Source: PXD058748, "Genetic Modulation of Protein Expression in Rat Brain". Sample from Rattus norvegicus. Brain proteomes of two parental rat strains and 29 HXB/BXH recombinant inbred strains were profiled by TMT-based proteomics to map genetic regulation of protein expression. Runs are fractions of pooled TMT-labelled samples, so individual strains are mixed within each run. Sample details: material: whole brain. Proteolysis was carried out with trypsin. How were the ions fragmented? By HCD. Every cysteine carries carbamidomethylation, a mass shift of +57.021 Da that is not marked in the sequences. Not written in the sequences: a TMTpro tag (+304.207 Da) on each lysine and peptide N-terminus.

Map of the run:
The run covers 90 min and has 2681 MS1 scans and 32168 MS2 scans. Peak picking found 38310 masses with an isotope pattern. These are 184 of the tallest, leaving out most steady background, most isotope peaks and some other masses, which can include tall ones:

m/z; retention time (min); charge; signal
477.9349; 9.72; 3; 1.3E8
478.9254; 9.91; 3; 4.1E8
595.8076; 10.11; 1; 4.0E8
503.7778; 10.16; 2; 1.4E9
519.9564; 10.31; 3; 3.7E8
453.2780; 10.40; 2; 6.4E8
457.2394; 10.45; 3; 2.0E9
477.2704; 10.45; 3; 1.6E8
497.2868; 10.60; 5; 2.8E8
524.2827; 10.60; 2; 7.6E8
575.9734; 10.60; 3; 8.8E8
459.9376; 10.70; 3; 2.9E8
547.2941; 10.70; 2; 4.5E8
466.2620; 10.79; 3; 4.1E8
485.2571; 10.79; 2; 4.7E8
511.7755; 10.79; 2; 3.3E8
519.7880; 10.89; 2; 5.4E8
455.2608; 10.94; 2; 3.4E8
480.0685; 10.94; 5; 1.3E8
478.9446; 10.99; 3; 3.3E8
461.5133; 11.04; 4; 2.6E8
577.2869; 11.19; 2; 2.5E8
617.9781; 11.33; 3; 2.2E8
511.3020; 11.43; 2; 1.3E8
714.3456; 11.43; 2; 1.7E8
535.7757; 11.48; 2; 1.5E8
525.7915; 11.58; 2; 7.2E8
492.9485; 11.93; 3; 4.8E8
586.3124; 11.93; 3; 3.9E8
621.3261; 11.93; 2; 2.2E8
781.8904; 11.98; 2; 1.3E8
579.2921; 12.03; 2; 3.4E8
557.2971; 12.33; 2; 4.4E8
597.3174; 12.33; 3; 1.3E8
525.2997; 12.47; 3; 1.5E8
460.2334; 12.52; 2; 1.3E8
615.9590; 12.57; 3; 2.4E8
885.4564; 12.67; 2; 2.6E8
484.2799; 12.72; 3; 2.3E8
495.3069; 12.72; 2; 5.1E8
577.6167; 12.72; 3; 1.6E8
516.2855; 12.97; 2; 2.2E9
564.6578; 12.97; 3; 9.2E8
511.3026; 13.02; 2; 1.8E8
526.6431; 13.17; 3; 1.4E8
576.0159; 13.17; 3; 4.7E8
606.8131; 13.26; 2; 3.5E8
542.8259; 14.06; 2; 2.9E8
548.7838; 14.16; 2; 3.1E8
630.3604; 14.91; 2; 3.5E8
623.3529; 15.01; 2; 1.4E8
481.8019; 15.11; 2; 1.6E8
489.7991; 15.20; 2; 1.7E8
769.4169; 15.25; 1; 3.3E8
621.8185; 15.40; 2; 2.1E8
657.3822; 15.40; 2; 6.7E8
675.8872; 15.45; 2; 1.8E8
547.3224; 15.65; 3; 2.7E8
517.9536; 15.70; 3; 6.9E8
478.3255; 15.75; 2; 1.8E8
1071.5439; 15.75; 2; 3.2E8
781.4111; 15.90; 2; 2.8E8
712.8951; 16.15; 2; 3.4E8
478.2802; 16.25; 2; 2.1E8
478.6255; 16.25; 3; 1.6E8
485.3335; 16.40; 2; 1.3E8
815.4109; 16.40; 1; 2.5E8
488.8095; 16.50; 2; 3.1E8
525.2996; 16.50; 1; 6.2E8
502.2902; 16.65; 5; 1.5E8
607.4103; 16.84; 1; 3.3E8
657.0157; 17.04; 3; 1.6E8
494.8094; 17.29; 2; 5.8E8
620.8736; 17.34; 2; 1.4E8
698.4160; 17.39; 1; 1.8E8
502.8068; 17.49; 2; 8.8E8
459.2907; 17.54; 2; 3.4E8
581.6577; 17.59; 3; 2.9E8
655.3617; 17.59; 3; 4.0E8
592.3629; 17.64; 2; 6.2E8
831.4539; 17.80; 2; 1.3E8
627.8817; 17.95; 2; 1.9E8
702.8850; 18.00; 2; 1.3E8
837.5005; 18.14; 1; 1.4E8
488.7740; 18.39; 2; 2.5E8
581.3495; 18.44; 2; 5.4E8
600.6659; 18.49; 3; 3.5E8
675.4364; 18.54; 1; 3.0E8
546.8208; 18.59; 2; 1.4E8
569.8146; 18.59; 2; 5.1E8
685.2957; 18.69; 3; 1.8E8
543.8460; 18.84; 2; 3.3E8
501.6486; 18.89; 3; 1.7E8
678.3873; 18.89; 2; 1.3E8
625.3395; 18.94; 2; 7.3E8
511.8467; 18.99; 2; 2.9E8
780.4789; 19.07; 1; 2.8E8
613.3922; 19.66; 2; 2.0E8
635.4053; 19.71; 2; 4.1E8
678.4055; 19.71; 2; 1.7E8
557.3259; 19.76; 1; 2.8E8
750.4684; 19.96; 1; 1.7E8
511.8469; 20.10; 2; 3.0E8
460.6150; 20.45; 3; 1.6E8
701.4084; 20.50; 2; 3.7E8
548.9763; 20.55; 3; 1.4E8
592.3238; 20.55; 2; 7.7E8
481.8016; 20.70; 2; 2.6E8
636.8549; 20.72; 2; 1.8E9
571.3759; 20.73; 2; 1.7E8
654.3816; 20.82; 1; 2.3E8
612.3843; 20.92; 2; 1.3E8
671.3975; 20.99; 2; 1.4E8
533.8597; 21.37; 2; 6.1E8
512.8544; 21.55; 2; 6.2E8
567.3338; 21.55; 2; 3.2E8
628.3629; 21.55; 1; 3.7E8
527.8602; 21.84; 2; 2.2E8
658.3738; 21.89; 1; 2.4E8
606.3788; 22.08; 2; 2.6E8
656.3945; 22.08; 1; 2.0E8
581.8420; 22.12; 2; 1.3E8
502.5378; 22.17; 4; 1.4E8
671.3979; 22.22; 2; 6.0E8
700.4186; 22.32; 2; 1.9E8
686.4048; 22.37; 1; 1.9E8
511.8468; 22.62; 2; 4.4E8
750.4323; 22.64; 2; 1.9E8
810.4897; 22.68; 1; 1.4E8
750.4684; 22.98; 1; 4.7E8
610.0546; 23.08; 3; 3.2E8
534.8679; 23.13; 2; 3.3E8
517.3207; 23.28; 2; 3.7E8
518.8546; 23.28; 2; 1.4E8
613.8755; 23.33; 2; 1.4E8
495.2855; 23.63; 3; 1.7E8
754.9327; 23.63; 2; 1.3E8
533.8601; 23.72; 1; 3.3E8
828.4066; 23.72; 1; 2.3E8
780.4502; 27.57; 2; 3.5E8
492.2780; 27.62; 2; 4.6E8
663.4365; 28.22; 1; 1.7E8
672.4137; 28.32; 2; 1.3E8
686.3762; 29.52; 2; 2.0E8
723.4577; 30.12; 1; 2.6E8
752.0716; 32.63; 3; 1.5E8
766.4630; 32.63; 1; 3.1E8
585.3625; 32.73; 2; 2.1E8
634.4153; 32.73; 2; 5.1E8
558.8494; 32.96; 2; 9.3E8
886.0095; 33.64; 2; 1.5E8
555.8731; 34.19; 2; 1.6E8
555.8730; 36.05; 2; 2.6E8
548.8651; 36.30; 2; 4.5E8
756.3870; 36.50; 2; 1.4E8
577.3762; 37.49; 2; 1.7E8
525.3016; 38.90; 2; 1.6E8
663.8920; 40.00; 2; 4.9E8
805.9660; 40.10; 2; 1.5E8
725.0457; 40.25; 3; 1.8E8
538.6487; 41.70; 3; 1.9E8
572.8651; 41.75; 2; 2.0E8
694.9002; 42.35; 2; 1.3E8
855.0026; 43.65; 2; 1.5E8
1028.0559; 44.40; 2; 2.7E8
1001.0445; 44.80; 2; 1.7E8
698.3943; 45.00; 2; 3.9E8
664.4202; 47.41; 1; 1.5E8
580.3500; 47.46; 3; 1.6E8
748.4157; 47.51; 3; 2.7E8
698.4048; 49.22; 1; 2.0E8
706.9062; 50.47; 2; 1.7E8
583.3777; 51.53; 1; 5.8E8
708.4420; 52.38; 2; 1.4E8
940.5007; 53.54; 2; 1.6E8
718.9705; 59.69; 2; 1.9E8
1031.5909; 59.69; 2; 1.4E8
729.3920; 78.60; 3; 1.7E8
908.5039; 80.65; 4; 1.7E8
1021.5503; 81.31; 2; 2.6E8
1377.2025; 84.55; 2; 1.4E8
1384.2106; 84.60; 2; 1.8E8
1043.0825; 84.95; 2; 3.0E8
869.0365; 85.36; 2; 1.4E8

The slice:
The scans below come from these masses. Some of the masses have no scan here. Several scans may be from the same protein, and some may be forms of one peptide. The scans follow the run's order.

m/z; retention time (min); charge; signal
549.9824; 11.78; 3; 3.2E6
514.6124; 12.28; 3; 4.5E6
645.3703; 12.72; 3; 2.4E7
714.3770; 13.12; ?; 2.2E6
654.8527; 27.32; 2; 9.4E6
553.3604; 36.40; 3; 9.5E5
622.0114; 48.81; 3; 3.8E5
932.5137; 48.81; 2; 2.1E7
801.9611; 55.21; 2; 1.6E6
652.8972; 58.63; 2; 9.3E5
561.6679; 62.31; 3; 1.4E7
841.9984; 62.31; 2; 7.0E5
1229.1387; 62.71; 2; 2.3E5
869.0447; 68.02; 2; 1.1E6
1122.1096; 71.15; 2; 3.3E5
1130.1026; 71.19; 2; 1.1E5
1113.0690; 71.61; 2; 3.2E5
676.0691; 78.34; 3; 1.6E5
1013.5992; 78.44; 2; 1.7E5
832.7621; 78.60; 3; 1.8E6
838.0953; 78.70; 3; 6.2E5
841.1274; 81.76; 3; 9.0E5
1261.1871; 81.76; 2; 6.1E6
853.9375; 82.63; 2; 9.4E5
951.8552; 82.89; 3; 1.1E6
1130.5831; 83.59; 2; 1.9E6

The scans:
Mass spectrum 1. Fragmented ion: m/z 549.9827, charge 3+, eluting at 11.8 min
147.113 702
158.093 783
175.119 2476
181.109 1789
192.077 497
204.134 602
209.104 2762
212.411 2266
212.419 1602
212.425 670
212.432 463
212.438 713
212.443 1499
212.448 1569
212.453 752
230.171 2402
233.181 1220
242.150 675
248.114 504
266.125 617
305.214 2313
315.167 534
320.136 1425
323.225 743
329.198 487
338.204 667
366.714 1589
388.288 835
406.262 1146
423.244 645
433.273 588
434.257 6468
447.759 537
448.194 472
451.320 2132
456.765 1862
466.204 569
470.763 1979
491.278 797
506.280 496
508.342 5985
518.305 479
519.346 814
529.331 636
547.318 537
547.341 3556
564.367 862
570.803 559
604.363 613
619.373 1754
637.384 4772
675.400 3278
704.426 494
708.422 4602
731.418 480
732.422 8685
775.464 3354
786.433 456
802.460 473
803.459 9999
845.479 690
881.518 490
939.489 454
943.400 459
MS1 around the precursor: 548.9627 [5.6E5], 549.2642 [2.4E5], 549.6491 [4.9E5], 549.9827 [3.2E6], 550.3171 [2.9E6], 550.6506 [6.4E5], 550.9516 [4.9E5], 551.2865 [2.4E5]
ID: ELQGAHAEGK - 0.99
Fragment annotation: 451.32 y1 | 508.34 y2 | 637.38 y3 | 708.42 y4 | 845.48 y5 | 423.24 y5^2 | 434.26 b1 | 547.34 b2 | 675.40 b3 | 732.42 b4 | 803.46 b5 | 470.76 b6^2 | 506.28 b7^2 | 570.80 b8^2 | 619.37 y3-H2O | 529.33 b2-H2O | 786.43 b5-NH3 | 406.26 a1 | 519.35 a2 | 704.43 a4 | 775.46 a5 | 181.11 internal AH-CO | 209.10 internal AH | 242.15 internal LQ | 266.13 internal GAH | 305.21 intact tag

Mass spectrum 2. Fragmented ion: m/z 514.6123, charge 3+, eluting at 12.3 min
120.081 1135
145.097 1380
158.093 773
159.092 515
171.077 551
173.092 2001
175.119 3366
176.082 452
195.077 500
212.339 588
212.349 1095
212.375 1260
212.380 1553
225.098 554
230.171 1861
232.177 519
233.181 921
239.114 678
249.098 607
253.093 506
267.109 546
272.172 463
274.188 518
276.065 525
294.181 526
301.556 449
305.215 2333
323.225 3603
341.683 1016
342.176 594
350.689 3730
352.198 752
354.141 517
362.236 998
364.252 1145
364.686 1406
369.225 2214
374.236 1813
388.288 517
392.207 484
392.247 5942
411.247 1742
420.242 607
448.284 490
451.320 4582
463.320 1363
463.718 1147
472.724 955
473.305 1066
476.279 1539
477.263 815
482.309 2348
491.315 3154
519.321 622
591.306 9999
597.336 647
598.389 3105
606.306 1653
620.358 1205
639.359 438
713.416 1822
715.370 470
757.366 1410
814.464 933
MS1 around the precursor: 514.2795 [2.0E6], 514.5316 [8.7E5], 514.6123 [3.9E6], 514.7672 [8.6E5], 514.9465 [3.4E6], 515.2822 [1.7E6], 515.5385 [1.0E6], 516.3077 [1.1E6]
ID: GNDHTDFK - 0.99
Fragment annotation: 451.32 y1 | 598.39 y2 | 713.42 y3 | 814.46 y4 | 362.24 b1 | 476.28 b2 | 591.31 b3 | 364.69 b4^2 | 472.72 b6^2 | 463.72 b6-H2O^2 | 448.28 a2 | 354.14 internal DHT | 120.08 imm. F | 305.22 intact tag

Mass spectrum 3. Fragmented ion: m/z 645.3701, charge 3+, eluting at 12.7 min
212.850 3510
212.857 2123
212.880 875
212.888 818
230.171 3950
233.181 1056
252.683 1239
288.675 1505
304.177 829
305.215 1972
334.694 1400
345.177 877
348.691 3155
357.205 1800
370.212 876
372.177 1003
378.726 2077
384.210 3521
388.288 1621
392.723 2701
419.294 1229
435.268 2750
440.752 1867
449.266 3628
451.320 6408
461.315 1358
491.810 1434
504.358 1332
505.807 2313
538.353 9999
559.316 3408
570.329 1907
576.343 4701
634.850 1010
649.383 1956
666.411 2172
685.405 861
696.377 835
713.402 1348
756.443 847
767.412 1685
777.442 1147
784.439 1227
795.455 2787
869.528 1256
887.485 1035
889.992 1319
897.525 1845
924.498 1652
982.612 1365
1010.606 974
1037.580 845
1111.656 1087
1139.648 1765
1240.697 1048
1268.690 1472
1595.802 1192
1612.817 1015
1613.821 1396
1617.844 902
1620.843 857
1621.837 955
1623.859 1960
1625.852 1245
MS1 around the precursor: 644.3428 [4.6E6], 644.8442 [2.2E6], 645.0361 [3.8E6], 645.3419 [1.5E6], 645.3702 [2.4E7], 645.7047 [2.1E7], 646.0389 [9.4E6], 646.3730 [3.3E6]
ID: RDHALLEEQSK - 0.99
Fragment annotation: 451.32 y1 | 538.35 y2 | 666.41 y3 | 795.46 y4 | 924.50 y5 | 1037.58 y6 | 461.32 b1 | 576.34 b2 | 288.68 b2^2 | 713.40 b3 | 357.21 b3^2 | 784.44 b4 | 392.72 b4^2 | 897.53 b5 | 449.27 b5^2 | 1010.61 b6 | 505.81 b6^2 | 1139.65 b7 | 570.33 b7^2 | 1268.69 b8 | 634.85 b8^2 | 649.38 y3-NH3 | 777.44 y4-H2O | 559.32 b2-NH3 | 696.38 b3-NH3 | 348.69 b3-NH3^2 | 767.41 b4-NH3 | 384.21 b4-NH3^2 | 440.75 b5-NH3^2 | 685.41 a3 | 756.44 a4 | 869.53 a5 | 982.61 a6 | 1111.66 a7 | 1240.70 a8 | 372.18 internal LEE | 435.27 internal HALL | 305.22 intact tag

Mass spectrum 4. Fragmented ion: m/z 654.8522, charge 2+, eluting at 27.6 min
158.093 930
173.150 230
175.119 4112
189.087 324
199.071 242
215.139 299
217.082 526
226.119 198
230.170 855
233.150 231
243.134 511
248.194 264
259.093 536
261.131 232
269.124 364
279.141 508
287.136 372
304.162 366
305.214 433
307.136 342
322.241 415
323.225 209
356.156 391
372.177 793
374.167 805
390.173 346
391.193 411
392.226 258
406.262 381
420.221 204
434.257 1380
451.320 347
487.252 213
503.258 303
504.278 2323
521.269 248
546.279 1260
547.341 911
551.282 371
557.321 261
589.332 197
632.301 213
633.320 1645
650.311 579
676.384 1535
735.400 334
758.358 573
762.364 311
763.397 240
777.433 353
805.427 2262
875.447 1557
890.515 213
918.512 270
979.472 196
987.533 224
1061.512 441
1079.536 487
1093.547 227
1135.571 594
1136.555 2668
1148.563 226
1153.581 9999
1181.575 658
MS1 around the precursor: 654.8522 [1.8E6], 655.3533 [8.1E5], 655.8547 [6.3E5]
ID: ELEEISER - 0.60; or ELEELSER - 0.40
These differ only by I and L, which have the same mass.
Fragment annotation (best match): 175.12 y1 | 304.16 y2 | 391.19 y3 | 504.28 y4 | 633.32 y5 | 762.36 y6 | 875.45 y7 | 434.26 b1 | 547.34 b2 | 676.38 b3 | 805.43 b4 | 918.51 b5 | 158.09 y1-NH3 | 287.14 y2-NH3 | 374.17 y3-NH3 | 487.25 y4-NH3 | 987.53 b6-H2O | 406.26 a1 | 777.43 a4 | 890.52 a5 | 189.09 internal SE-CO | 199.07 internal SE-H2O | 215.14 internal LE-CO | 217.08 internal SE | 243.13 internal LE | 259.09 internal EE | 372.18 internal LEE | 305.21 intact tag

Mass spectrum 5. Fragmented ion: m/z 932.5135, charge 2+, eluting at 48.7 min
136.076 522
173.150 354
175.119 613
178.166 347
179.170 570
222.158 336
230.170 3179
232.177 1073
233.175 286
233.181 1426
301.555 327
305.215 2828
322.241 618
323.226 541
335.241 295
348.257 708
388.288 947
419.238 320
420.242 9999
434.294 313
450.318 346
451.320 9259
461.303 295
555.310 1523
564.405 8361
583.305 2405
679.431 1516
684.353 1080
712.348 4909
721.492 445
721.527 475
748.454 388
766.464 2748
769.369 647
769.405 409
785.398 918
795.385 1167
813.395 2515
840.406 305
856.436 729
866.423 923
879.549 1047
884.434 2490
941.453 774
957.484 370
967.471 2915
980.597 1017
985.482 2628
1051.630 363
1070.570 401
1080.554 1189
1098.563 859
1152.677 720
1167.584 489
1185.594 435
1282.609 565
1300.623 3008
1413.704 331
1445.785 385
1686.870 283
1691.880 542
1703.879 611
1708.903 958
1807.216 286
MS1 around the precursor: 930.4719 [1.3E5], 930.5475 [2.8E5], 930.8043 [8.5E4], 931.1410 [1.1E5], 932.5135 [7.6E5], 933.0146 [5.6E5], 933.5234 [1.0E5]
ID: DYETATLSDIK - 0.99
Fragment annotation: 451.32 y1 | 564.41 y2 | 679.43 y3 | 766.46 y4 | 879.55 y5 | 980.60 y6 | 1051.63 y7 | 1152.68 y8 | 420.24 b1 | 583.31 b2 | 712.35 b3 | 813.40 b4 | 884.43 b5 | 985.48 b6 | 1098.56 b7 | 1185.59 b8 | 1300.62 b9 | 1413.70 b10 | 434.29 y1-NH3 | 748.45 y4-H2O | 795.39 b4-H2O | 866.42 b5-H2O | 967.47 b6-H2O | 1080.55 b7-H2O | 1167.58 b8-H2O | 1282.61 b9-H2O | 555.31 a2 | 684.35 a3 | 785.40 a4 | 856.44 a5 | 957.48 a6 | 1070.57 a7 | 136.08 imm. Y | 305.22 intact tag

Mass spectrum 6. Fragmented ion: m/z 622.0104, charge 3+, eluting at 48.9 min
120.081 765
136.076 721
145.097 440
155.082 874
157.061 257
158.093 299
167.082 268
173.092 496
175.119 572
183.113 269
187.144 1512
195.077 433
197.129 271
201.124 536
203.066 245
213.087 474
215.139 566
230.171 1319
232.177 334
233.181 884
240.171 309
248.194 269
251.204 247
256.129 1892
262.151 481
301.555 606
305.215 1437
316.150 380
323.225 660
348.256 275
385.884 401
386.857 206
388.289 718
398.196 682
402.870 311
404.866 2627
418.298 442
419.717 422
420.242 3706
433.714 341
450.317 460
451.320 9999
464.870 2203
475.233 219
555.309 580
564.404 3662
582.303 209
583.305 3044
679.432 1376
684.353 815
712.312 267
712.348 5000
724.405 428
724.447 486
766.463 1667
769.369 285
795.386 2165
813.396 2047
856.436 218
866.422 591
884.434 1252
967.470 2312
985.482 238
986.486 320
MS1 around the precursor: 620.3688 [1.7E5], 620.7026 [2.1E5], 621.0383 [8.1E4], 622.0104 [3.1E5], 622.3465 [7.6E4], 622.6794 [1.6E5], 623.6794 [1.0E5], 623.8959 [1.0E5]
Same neutral mass as scan 5, at another charge and at about the same time. The peaks in common include that scan's b3, b4, b5, b6, y1, y2, y3 and y4.
ID: DYETATLSDIK - 0.99
Fragment annotation: 451.32 y1 | 564.40 y2 | 679.43 y3 | 766.46 y4 | 420.24 b1 | 583.31 b2 | 712.35 b3 | 813.40 b4 | 884.43 b5 | 985.48 b6 | 795.39 b4-H2O | 866.42 b5-H2O | 967.47 b6-H2O | 555.31 a2 | 684.35 a3 | 856.44 a5 | 145.10 internal TA-CO | 155.08 internal TA-H2O | 173.09 internal TA | 183.11 internal LS-H2O | 187.14 internal TL-CO | 197.13 internal TL-H2O | 201.12 internal LS | 203.07 internal SD | 215.14 internal TL | 316.15 internal LSD | 136.08 imm. Y | 305.22 intact tag

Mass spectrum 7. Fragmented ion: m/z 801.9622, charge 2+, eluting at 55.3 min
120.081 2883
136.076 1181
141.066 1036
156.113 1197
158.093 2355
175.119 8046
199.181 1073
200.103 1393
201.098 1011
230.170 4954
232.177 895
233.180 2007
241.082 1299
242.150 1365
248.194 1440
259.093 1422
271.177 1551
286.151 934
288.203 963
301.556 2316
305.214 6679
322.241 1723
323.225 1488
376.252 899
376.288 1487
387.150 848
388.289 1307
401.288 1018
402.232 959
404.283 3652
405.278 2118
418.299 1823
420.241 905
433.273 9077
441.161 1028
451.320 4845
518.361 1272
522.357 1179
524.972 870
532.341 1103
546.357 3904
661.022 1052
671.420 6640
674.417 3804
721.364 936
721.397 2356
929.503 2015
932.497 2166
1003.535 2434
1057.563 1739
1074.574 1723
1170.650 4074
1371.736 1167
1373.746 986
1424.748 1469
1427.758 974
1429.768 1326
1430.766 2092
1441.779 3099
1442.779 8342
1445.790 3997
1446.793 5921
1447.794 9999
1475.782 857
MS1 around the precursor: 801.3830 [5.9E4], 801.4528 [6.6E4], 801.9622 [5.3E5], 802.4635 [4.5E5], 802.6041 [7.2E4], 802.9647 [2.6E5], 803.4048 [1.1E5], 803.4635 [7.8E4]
ID: QLQEEAAQLIR - 0.99
Fragment annotation: 175.12 y1 | 288.20 y2 | 401.29 y3 | 671.42 y6 | 929.50 y8 | 1057.56 y9 | 1170.65 y10 | 433.27 b1 | 546.36 b2 | 674.42 b3 | 932.50 b5 | 1003.54 b6 | 1074.57 b7 | 158.09 y1-NH3 | 271.18 y2-NH3 | 405.28 a1 | 518.36 a2 | 387.15 internal QEE | 305.21 intact tag

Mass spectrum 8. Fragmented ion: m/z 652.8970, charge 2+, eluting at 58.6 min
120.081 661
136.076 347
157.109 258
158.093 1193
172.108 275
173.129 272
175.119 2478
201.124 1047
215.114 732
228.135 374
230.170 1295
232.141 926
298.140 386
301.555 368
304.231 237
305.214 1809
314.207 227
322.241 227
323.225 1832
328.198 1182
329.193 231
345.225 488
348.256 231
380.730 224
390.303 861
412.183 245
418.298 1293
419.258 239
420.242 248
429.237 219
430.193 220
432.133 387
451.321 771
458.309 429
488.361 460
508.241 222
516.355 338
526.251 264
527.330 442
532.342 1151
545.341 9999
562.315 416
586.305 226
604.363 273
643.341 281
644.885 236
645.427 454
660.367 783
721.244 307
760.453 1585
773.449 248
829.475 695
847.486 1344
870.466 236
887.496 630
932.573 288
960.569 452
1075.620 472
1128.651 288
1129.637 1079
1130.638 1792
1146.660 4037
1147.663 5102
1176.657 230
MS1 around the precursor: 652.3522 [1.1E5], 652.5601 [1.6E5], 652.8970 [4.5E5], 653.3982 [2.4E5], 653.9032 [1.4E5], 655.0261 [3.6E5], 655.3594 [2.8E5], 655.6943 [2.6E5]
ID: LNLDSIIGR - 0.99
Fragment annotation: 175.12 y1 | 232.14 y2 | 345.23 y3 | 458.31 y4 | 545.34 y5 | 660.37 y6 | 773.45 y7 | 887.50 y8 | 418.30 b1 | 532.34 b2 | 645.43 b3 | 760.45 b4 | 847.49 b5 | 960.57 b6 | 157.11 y1-H2O | 158.09 y1-NH3 | 215.11 y2-NH3 | 328.20 y3-NH3 | 527.33 y5-H2O | 643.34 y6-NH3 | 870.47 y8-NH3 | 829.48 b5-H2O | 390.30 a1 | 932.57 a6 | 173.13 internal SI-CO | 201.12 internal SI | 228.14 internal NL | 314.21 internal SII | 429.24 internal LDSI | 430.19 internal NLDS | 305.21 intact tag

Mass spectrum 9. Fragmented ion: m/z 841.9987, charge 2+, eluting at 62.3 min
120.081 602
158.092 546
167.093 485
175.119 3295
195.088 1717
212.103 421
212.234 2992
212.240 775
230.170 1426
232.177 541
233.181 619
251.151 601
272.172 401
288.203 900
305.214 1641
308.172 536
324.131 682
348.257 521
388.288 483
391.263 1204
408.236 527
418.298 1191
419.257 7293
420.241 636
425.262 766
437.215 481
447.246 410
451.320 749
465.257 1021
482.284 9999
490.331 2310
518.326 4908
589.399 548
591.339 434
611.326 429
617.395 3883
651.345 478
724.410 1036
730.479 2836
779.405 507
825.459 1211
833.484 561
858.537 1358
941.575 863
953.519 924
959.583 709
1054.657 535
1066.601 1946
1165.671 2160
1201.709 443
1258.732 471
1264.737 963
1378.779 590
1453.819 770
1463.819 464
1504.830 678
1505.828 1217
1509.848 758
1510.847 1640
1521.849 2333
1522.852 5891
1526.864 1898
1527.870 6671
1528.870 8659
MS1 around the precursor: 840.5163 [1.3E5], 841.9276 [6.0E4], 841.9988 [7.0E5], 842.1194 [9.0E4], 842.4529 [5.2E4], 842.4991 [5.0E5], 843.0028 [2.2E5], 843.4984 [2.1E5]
ID: NVVLQTLEGHLR - 0.99
Fragment annotation: 175.12 y1 | 288.20 y2 | 425.26 y3 | 482.28 y4 | 611.33 y5 | 724.41 y6 | 825.46 y7 | 953.52 y8 | 1066.60 y9 | 1165.67 y10 | 1264.74 y11 | 419.26 b1 | 518.33 b2 | 617.40 b3 | 730.48 b4 | 858.54 b5 | 959.58 b6 | 1201.71 b8 | 1258.73 b9 | 158.09 y1-NH3 | 408.24 y3-NH3 | 465.26 y4-NH3 | 941.58 b6-H2O | 1054.66 b7-H2O | 391.26 a1 | 490.33 a2 | 589.40 a3 | 833.48 p-NH3^2 | 167.09 internal GH-CO | 195.09 internal GH | 251.15 internal HL | 308.17 internal GHL | 324.13 internal EGH | 437.22 internal LEGH | 305.21 intact tag

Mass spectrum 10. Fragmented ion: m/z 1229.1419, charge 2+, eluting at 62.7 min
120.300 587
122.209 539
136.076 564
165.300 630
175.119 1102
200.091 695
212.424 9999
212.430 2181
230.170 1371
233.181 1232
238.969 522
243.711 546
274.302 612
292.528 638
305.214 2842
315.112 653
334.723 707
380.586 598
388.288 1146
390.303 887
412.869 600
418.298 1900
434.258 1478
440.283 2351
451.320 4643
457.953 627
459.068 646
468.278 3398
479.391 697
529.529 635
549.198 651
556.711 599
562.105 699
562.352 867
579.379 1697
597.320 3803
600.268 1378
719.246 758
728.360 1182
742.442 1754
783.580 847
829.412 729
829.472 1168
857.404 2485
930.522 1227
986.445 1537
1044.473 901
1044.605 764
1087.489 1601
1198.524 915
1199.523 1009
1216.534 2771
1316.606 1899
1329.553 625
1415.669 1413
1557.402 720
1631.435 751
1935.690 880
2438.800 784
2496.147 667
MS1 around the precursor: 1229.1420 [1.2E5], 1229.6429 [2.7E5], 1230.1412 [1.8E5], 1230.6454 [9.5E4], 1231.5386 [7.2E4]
ID: YEMEETEVVITSYQK - 0.99
Fragment annotation: 451.32 y1 | 579.38 y2 | 742.44 y3 | 829.47 y4 | 930.52 y5 | 468.28 b1 | 597.32 b2 | 728.36 b3 | 857.40 b4 | 986.45 b5 | 1087.49 b6 | 1216.53 b7 | 562.35 y2-NH3 | 1198.52 b7-H2O | 440.28 a1 | 829.41 a4 | 136.08 imm. Y | 305.21 intact tag | 1199.52 b7-H2O M+1

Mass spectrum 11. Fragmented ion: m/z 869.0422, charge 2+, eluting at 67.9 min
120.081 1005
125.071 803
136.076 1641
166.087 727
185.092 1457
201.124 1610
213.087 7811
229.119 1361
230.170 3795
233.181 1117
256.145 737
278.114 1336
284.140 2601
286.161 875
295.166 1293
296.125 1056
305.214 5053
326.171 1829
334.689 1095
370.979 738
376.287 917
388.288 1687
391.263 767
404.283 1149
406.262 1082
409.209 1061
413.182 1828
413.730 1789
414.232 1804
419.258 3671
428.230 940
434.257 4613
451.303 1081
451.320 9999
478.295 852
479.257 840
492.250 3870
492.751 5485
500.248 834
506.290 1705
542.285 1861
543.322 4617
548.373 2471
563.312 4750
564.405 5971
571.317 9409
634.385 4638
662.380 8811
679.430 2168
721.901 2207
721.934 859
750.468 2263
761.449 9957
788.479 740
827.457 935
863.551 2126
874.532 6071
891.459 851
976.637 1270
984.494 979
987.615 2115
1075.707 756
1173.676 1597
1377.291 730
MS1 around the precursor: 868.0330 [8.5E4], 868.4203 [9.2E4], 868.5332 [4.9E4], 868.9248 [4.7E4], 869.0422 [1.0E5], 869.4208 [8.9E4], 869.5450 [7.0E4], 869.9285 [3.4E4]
ID: NSGVVILADLK - 0.99
Fragment annotation: 451.32 y1 | 564.41 y2 | 679.43 y3 | 750.47 y4 | 863.55 y5 | 976.64 y6 | 1075.71 y7 | 419.26 b1 | 506.29 b2 | 563.31 b3 | 662.38 b4 | 761.45 b5 | 874.53 b6 | 987.62 b7 | 1173.68 b9 | 391.26 a1 | 478.30 a2 | 634.39 a4 | 201.12 internal DL-CO | 229.12 internal DL | 305.21 intact tag

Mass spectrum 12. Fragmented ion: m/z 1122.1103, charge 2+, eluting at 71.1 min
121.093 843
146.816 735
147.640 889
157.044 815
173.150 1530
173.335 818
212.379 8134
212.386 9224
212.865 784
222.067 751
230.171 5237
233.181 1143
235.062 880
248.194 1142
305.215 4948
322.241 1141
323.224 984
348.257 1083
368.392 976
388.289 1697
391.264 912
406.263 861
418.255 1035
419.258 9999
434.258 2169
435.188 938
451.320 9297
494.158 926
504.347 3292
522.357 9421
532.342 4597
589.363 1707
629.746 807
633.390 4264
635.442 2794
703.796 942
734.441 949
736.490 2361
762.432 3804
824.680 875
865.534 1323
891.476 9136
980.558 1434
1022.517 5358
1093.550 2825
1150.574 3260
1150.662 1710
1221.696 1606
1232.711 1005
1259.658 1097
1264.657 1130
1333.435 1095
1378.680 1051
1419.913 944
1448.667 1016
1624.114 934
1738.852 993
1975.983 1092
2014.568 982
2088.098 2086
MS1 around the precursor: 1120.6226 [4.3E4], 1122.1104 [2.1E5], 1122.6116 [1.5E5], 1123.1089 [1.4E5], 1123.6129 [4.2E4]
ID: NLTEEMAGLDETIAK - 0.99
Fragment annotation: 451.32 y1 | 522.36 y2 | 635.44 y3 | 736.49 y4 | 865.53 y5 | 980.56 y6 | 1150.66 y8 | 1221.70 y9 | 419.26 b1 | 532.34 b2 | 633.39 b3 | 762.43 b4 | 891.48 b5 | 1022.52 b6 | 1093.55 b7 | 1150.57 b8 | 1378.68 b10 | 391.26 a1 | 504.35 a2 | 734.44 a4 | 305.22 intact tag

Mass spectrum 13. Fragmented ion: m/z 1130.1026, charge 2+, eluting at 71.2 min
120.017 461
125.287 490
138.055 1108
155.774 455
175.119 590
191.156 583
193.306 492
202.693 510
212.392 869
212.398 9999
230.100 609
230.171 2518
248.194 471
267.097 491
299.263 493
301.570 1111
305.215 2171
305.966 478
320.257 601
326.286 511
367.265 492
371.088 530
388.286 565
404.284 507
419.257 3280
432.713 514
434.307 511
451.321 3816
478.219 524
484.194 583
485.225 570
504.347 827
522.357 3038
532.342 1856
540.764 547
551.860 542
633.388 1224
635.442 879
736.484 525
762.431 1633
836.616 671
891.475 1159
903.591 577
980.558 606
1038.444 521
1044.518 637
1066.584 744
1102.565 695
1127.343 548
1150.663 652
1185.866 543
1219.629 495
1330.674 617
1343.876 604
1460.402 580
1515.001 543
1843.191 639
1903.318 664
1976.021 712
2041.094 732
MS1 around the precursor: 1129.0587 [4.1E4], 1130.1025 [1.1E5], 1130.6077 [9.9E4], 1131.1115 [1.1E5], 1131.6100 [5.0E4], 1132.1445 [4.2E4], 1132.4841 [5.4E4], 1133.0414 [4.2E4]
Against scan 12, this peptide measures about 15.98 Da heavier. Shared peaks include that scan's b4, b5, y1, y2, y3, y4, y6 and y8.
ID: NLTEEM(+15.99)AGLDETIAK - 0.99
Fragment annotation: 451.32 y1 | 522.36 y2 | 635.44 y3 | 736.48 y4 | 980.56 y6 | 1150.66 y8 | 419.26 b1 | 532.34 b2 | 633.39 b3 | 762.43 b4 | 891.48 b5 | 1102.57 b8-CH4SO | 1330.67 b10-CH4SO | 504.35 a2 | 305.22 intact tag

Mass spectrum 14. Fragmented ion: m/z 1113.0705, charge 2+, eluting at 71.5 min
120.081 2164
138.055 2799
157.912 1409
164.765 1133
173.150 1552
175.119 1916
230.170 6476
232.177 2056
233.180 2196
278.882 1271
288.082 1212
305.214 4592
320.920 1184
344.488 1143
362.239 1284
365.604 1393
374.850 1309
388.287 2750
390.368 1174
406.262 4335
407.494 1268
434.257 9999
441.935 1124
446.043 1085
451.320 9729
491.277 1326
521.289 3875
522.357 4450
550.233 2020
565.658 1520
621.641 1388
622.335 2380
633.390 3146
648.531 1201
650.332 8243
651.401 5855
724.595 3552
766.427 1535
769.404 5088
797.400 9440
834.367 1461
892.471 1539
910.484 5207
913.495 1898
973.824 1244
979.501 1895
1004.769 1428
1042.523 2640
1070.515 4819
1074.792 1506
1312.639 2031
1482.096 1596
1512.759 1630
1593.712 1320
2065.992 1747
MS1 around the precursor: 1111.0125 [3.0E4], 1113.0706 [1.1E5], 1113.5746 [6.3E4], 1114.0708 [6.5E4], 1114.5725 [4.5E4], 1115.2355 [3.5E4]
ID: ESEFLCLEFDEAK - 0.99
Fragment annotation: 451.32 y1 | 522.36 y2 | 651.40 y3 | 766.43 y4 | 913.50 y5 | 434.26 b1 | 521.29 b2 | 650.33 b3 | 797.40 b4 | 910.48 b5 | 1070.52 b6 | 1312.64 b8 | 633.39 y3-H2O | 892.47 b5-H2O | 406.26 a1 | 622.34 a3 | 769.40 a4 | 1042.52 a6 | 550.23 internal EFLC | 120.08 imm. F | 305.21 intact tag

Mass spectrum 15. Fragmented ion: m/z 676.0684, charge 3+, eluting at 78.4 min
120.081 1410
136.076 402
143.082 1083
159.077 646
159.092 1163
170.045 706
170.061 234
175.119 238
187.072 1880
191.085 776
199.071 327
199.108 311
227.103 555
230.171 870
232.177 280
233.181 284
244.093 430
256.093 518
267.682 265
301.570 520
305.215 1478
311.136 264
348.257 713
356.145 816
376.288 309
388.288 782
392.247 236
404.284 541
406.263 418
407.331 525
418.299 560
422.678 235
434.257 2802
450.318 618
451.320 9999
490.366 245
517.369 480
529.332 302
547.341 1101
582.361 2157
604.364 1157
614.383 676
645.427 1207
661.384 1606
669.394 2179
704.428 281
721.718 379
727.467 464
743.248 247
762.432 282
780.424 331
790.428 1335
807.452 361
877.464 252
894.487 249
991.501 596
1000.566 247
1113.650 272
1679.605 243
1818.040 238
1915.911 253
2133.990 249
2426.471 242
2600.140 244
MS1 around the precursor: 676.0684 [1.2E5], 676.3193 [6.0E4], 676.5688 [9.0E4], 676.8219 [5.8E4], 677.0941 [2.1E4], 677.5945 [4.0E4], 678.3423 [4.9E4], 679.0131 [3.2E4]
ID: VIQPEEIWLYK - 0.99
Fragment annotation: 451.32 y1 | 614.38 y2 | 727.47 y3 | 404.28 b1 | 517.37 b2 | 645.43 b3 | 1000.57 b6 | 1113.65 b7 | 376.29 a1 | 356.15 internal PEE | 136.08 imm. Y | 159.09 imm. W | 305.22 intact tag

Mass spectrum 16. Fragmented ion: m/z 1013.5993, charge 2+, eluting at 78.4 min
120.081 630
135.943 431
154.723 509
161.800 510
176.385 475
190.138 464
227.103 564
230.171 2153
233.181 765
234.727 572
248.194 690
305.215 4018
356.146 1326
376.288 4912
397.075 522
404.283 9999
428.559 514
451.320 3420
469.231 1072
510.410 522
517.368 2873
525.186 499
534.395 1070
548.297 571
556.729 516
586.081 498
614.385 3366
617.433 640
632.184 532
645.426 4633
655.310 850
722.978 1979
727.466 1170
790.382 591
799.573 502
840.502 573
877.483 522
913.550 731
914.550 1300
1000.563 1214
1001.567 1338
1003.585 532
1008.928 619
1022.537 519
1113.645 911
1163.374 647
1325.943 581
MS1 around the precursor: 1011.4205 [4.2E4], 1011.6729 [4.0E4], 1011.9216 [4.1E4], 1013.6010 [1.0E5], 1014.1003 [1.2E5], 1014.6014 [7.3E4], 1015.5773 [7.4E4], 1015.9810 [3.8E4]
The same neutral mass as scan 15, at another charge and at about the same time. The peaks in common include scan 15's b1, b2, b3, b6, b7, y1, y2 and y3.
ID: VIQPEEIWLYK - 0.99
Fragment annotation: 451.32 y1 | 614.39 y2 | 727.47 y3 | 913.55 y4 | 404.28 b1 | 517.37 b2 | 645.43 b3 | 1000.56 b6 | 1113.65 b7 | 376.29 a1 | 617.43 a3 | 227.10 internal PE | 356.15 internal PEE | 469.23 internal PEEI | 655.31 internal PEEIW | 305.22 intact tag | 1001.57 b6 M+1

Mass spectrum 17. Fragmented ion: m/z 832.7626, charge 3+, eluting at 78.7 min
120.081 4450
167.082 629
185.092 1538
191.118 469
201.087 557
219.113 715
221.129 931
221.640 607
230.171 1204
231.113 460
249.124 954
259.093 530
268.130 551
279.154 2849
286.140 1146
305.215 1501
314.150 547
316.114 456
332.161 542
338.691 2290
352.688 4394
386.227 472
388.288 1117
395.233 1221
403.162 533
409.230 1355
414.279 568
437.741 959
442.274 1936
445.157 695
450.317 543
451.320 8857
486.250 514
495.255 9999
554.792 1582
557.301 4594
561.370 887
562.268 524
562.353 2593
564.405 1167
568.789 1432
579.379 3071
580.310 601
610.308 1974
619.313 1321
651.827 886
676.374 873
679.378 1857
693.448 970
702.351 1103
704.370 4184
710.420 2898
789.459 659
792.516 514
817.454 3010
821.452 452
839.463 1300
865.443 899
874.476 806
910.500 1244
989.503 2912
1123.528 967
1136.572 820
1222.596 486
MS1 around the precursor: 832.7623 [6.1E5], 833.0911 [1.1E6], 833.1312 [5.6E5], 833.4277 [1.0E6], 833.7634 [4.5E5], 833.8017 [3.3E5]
ID: HDFIGDFTTTFAEMQK - 0.99
Fragment annotation: 451.32 y1 | 579.38 y2 | 710.42 y3 | 839.46 y4 | 910.50 y5 | 442.27 b1 | 221.64 b1^2 | 557.30 b2 | 279.15 b2^2 | 704.37 b3 | 352.69 b3^2 | 817.45 b4 | 409.23 b4^2 | 874.48 b5 | 437.74 b5^2 | 989.50 b6 | 495.26 b6^2 | 1136.57 b7 | 568.79 b7^2 | 619.31 b8^2 | 561.37 y2-H2O | 562.35 y2-NH3 | 821.45 y4-H2O | 486.25 b6-H2O^2 | 610.31 b8-H2O^2 | 414.28 a1 | 676.37 a3 | 789.46 a4 | 191.12 internal FA-CO | 201.09 internal AE | 219.11 internal FA | 221.13 internal FT-CO | 231.11 internal FT-H2O | 249.12 internal FT | 286.14 internal IGD | 120.08 imm. F | 305.22 intact tag

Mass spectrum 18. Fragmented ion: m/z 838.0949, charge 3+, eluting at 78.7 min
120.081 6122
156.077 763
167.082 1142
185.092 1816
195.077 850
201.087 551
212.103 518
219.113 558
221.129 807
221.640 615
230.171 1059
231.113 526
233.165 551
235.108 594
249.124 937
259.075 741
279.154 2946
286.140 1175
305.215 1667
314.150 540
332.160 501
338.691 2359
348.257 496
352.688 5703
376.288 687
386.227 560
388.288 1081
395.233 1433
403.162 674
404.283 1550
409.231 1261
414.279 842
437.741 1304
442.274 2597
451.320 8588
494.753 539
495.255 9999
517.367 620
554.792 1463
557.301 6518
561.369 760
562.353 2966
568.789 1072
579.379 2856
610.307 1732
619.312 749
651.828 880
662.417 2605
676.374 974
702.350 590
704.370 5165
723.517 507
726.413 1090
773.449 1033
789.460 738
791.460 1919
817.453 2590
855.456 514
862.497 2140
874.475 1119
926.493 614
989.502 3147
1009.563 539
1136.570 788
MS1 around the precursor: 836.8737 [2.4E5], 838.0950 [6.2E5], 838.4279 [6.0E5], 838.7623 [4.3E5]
Relative to scan 17, the neutral mass is about 16.00 Da heavier. The peaks in common include scan 17's b5^2, b6, b6^2, b7, b7^2, b8^2, y1 and y2. Shifted by that mass: that scan's y3 to 726.41, y4 to 855.46, y5 to 926.49.
ID: HDFIGDFTTTFAEM(+15.99)QK - 0.99
Fragment annotation: 451.32 y1 | 579.38 y2 | 726.41 y3 | 855.46 y4 | 926.49 y5 | 442.27 b1 | 221.64 b1^2 | 557.30 b2 | 279.15 b2^2 | 704.37 b3 | 352.69 b3^2 | 817.45 b4 | 409.23 b4^2 | 874.48 b5 | 437.74 b5^2 | 989.50 b6 | 495.26 b6^2 | 1136.57 b7 | 568.79 b7^2 | 619.31 b8^2 | 561.37 y2-H2O | 562.35 y2-NH3 | 662.42 y3-CH4SO | 791.46 y4-CH4SO | 862.50 y5-CH4SO | 1009.56 y6-CH4SO | 610.31 b8-H2O^2 | 414.28 a1 | 676.37 a3 | 789.46 a4 | 201.09 internal AE | 219.11 internal FA | 221.13 internal FT-CO | 231.11 internal FT-H2O | 249.12 internal FT | 286.14 internal IGD | 120.08 imm. F | 305.22 intact tag

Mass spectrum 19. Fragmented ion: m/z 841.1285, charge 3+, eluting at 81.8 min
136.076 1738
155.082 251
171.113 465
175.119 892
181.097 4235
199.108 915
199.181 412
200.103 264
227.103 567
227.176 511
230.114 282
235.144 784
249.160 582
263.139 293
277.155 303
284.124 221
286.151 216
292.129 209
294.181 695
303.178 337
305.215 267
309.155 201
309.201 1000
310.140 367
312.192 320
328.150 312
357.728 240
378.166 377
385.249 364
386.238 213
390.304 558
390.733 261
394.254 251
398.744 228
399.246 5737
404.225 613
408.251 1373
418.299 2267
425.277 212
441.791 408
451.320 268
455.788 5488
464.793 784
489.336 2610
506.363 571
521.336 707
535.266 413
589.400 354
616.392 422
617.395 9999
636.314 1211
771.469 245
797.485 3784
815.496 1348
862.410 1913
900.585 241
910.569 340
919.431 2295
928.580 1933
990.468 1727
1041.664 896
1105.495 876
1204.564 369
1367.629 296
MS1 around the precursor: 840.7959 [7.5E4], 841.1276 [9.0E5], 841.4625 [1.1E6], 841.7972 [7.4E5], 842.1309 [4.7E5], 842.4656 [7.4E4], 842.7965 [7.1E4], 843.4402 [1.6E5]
ID: IAQPTLLLYVDAGPETMTQR - 0.99
Fragment annotation: 175.12 y1 | 303.18 y2 | 404.23 y3 | 535.27 y4 | 636.31 y5 | 862.41 y7 | 919.43 y8 | 990.47 y9 | 1105.50 y10 | 1204.56 y11 | 1367.63 y12 | 418.30 b1 | 489.34 b2 | 617.40 b3 | 815.50 b5 | 928.58 b6 | 1041.66 b7 | 286.15 y2-NH3 | 797.49 b5-H2O | 910.57 b6-H2O | 390.30 a1 | 589.40 a3 | 900.59 a6 | 155.08 internal GP | 171.11 internal PT-CO | 181.10 internal PT-H2O | 199.11 internal PT | 199.18 internal LL-CO | 200.10 internal AQ | 227.10 internal PE | 227.18 internal LL | 230.11 internal TQ | 235.14 internal YV-CO | 249.16 internal LY-CO | 263.14 internal YV | 277.16 internal LY | 284.12 internal GPE | 294.18 internal PTL-H2O | 310.14 internal PET-H2O | 312.19 internal PTL | 328.15 internal PET | 378.17 internal YVD | 425.28 internal PTLL | 136.08 imm. Y | 305.22 intact tag

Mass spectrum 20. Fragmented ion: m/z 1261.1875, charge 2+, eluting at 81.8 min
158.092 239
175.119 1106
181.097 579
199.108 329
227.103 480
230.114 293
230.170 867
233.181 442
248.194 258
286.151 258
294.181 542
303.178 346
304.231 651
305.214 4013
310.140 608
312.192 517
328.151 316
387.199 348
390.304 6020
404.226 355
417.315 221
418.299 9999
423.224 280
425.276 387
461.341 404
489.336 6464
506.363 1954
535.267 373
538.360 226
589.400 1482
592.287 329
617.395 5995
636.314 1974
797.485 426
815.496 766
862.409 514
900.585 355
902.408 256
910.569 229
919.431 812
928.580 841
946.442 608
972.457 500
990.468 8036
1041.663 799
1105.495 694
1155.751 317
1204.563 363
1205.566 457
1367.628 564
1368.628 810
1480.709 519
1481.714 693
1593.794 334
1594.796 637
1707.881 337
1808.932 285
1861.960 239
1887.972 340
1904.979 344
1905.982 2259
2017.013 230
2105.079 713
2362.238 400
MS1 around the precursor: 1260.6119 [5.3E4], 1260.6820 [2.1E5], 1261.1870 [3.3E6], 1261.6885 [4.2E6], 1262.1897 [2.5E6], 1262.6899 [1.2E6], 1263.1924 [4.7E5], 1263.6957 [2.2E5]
Same neutral mass as scan 19, at another charge and at about the same time. Shared peaks include scan 19's y4, y5, y7, y8, y9, y10, y11 and y12.
ID: IAQPTLLLYVDAGPETMTQR - 0.99
Fragment annotation: 175.12 y1 | 303.18 y2 | 404.23 y3 | 535.27 y4 | 636.31 y5 | 862.41 y7 | 919.43 y8 | 990.47 y9 | 1105.50 y10 | 1204.56 y11 | 1367.63 y12 | 1480.71 y13 | 1593.79 y14 | 1904.98 y17 | 418.30 b1 | 489.34 b2 | 617.40 b3 | 815.50 b5 | 928.58 b6 | 1041.66 b7 | 158.09 y1-NH3 | 286.15 y2-NH3 | 387.20 y3-NH3 | 902.41 y8-NH3 | 972.46 y9-H2O | 797.49 b5-H2O | 910.57 b6-H2O | 390.30 a1 | 461.34 a2 | 589.40 a3 | 900.59 a6 | 181.10 internal PT-H2O | 199.11 internal PT | 227.10 internal PE | 230.11 internal TQ | 294.18 internal PTL-H2O | 310.14 internal PET-H2O | 312.19 internal PTL | 328.15 internal PET | 425.28 internal PTLL | 538.36 internal PTLLL | 305.21 intact tag | 1205.57 y11 M+1 | 1368.63 y12 M+1 | 1481.71 y13 M+1 | 1594.80 y14 M+1

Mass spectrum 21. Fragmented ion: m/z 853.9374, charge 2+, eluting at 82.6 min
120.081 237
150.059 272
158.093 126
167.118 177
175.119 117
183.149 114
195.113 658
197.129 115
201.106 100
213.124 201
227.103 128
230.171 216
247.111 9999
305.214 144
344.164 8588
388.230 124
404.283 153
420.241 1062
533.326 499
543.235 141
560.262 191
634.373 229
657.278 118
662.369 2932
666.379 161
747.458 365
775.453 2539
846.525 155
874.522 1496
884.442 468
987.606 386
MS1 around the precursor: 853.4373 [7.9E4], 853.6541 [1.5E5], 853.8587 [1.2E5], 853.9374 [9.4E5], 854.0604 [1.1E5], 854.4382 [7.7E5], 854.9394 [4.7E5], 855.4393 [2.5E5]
ID: DLEIVLCSEPPM - 0.99
Fragment annotation: 150.06 y1 | 247.11 y2 | 344.16 y3 | 420.24 b1 | 533.33 b2 | 662.37 b3 | 775.45 b4 | 874.52 b5 | 987.61 b6 | 634.37 a3 | 747.46 a4 | 846.53 a5 | 167.12 internal PP-CO | 195.11 internal PP | 227.10 internal EP | 305.21 intact tag

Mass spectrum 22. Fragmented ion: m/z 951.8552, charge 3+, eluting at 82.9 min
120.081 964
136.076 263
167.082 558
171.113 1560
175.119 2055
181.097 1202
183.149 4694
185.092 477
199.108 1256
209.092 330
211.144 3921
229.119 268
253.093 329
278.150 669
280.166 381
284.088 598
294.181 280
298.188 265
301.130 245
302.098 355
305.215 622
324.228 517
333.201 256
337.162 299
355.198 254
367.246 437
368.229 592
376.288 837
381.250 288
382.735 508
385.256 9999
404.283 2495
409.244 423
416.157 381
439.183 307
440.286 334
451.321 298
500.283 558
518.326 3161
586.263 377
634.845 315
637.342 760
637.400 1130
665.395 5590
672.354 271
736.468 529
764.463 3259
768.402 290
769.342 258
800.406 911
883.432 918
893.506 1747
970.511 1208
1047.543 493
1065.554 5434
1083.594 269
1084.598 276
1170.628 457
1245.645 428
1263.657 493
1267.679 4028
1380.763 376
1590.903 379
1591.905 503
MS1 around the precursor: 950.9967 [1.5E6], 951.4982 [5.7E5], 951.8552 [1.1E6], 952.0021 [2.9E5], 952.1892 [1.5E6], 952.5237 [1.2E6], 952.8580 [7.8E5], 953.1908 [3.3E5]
ID: VNFVEGDPTPLLPSLGLYHDPLR - 0.99
Fragment annotation: 175.12 y1 | 385.26 y3 | 500.28 y4 | 637.34 y5 | 800.41 y6 | 970.51 y8 | 1083.59 y9 | 1170.63 y10 | 1267.68 y11 | 1380.76 y12 | 1590.90 y14 | 404.28 b1 | 518.33 b2 | 665.40 b3 | 764.46 b4 | 893.51 b5 | 1065.55 b7 | 1263.66 b9 | 367.25 y3-H2O | 368.23 y3-NH3 | 1047.54 b7-H2O | 1245.65 b9-H2O | 376.29 a1 | 637.40 a3 | 736.47 a4 | 167.08 internal PS-H2O | 171.11 internal LG | 181.10 internal PT-H2O | 183.15 internal PL-CO | 185.09 internal PS | 199.11 internal PT | 211.14 internal PL | 229.12 internal VE | 253.09 internal HD | 284.09 internal EGD-H2O | 301.13 internal YH | 302.10 internal EGD | 324.23 internal PLL | 355.20 internal PSLG | 409.24 internal PTPL | 416.16 internal YHD | 120.08 imm. F | 136.08 imm. Y | 305.22 intact tag | 1084.60 y9 M+1 | 1591.91 y14 M+1

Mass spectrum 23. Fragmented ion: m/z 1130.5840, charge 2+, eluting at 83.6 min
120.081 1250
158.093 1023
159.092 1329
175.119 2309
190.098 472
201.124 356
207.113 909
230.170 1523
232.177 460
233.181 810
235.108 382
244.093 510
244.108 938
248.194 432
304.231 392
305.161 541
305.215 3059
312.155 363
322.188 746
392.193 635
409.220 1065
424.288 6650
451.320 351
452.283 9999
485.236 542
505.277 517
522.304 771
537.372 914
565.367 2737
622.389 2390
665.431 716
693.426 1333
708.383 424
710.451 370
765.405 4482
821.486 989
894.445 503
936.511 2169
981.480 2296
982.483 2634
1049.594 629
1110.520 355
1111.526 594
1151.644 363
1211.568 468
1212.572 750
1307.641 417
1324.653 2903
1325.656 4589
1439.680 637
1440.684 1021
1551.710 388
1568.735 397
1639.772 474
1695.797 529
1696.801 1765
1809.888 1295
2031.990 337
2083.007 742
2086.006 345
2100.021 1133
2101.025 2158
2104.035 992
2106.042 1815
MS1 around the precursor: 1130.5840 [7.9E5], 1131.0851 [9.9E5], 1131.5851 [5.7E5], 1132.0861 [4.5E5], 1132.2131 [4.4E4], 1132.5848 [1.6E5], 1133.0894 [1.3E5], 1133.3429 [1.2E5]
ID: FLGAQDLTESEGWLSFR - 0.99
Fragment annotation: 175.12 y1 | 322.19 y2 | 409.22 y3 | 522.30 y4 | 708.38 y5 | 765.41 y6 | 894.45 y7 | 981.48 y8 | 1110.52 y9 | 1211.57 y10 | 1324.65 y11 | 1439.68 y12 | 1695.80 y15 | 452.28 b1 | 565.37 b2 | 622.39 b3 | 693.43 b4 | 821.49 b5 | 936.51 b6 | 1049.59 b7 | 158.09 y1-NH3 | 305.16 y2-NH3 | 392.19 y3-NH3 | 505.28 y4-NH3 | 424.29 a1 | 537.37 a2 | 665.43 a4 | 201.12 internal LS | 207.11 internal SF-CO | 235.11 internal SF | 244.09 internal QD | 244.11 internal GW | 120.08 imm. F | 159.09 imm. W | 305.22 intact tag | 982.48 y8 M+1 | 1325.66 y11 M+1 | 1440.68 y12 M+1

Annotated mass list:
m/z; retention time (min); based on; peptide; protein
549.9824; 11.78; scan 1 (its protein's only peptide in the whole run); ELQGAHAEGK; Pag1 (rests on one peptide)
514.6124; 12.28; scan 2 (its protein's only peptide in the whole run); GNDHTDFK; Kcnc4 (rests on one peptide)
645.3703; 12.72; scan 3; RDHALLEEQSK; Actn4
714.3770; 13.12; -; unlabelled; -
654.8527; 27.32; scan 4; ELEEISER (I or L uncertain); Myh4 (or a close relative)
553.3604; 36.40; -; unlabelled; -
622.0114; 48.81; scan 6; DYETATLSDIK; Actn4
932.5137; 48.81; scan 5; DYETATLSDIK; Actn4
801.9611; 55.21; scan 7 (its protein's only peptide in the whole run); QLQEEAAQLIR; Lzts3 (rests on one peptide)
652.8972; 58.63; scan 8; LNLDSIIGR; Ppp1ca
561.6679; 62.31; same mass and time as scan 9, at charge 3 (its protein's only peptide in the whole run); NVVLQTLEGHLR; Flot2 (rests on one peptide)
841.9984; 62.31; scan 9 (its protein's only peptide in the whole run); NVVLQTLEGHLR; Flot2 (rests on one peptide)
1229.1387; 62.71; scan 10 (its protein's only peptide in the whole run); YEMEETEVVITSYQK; Cald1 (rests on one peptide)
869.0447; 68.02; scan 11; NSGVVILADLK; Cpne7
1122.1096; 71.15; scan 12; NLTEEMAGLDETIAK; a variant or close relative of Myh4
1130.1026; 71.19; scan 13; NLTEEM(+15.99)AGLDETIAK; a variant or close relative of Myh4
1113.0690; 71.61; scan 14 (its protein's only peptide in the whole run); ESEFLCLEFDEAK; COMM domain-containing protein 1 (A6JQ61) (rests on one peptide)
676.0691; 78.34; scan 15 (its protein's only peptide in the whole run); VIQPEEIWLYK; Plpp4 (rests on one peptide)
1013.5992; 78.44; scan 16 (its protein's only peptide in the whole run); VIQPEEIWLYK; Plpp4 (rests on one peptide)
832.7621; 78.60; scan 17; HDFIGDFTTTFAEMQK; Cpne7
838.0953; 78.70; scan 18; HDFIGDFTTTFAEM(+15.99)QK; Cpne7
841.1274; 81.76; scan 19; IAQPTLLLYVDAGPETMTQR; Ak1
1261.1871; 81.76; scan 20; IAQPTLLLYVDAGPETMTQR; Ak1
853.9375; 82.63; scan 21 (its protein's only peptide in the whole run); DLEIVLCSEPPM; Calb2 (rests on one peptide)
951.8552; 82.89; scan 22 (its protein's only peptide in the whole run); VNFVEGDPTPLLPSLGLYHDPLR; Kcnb1 (rests on one peptide)
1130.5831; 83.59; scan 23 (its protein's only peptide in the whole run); FLGAQDLTESEGWLSFR; Sat2 (rests on one peptide)

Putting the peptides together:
- Scans 3, 5 and 6: 2 peptides of Alpha-actinin-4 (Actn4, Q9QXQ0). These scans cover residues 440-450 and 633-643 of its 911 residues.
- Scans 4, 12 and 13: 2 peptides of Myosin-4 (Myh4, Q29RW1) or of its close relatives.
- Scans 11, 17 and 18: 2 peptides of Copine-7 (Cpne7, H1UBN0). These scans cover residues 237-252 and 277-287 of its 556 residues.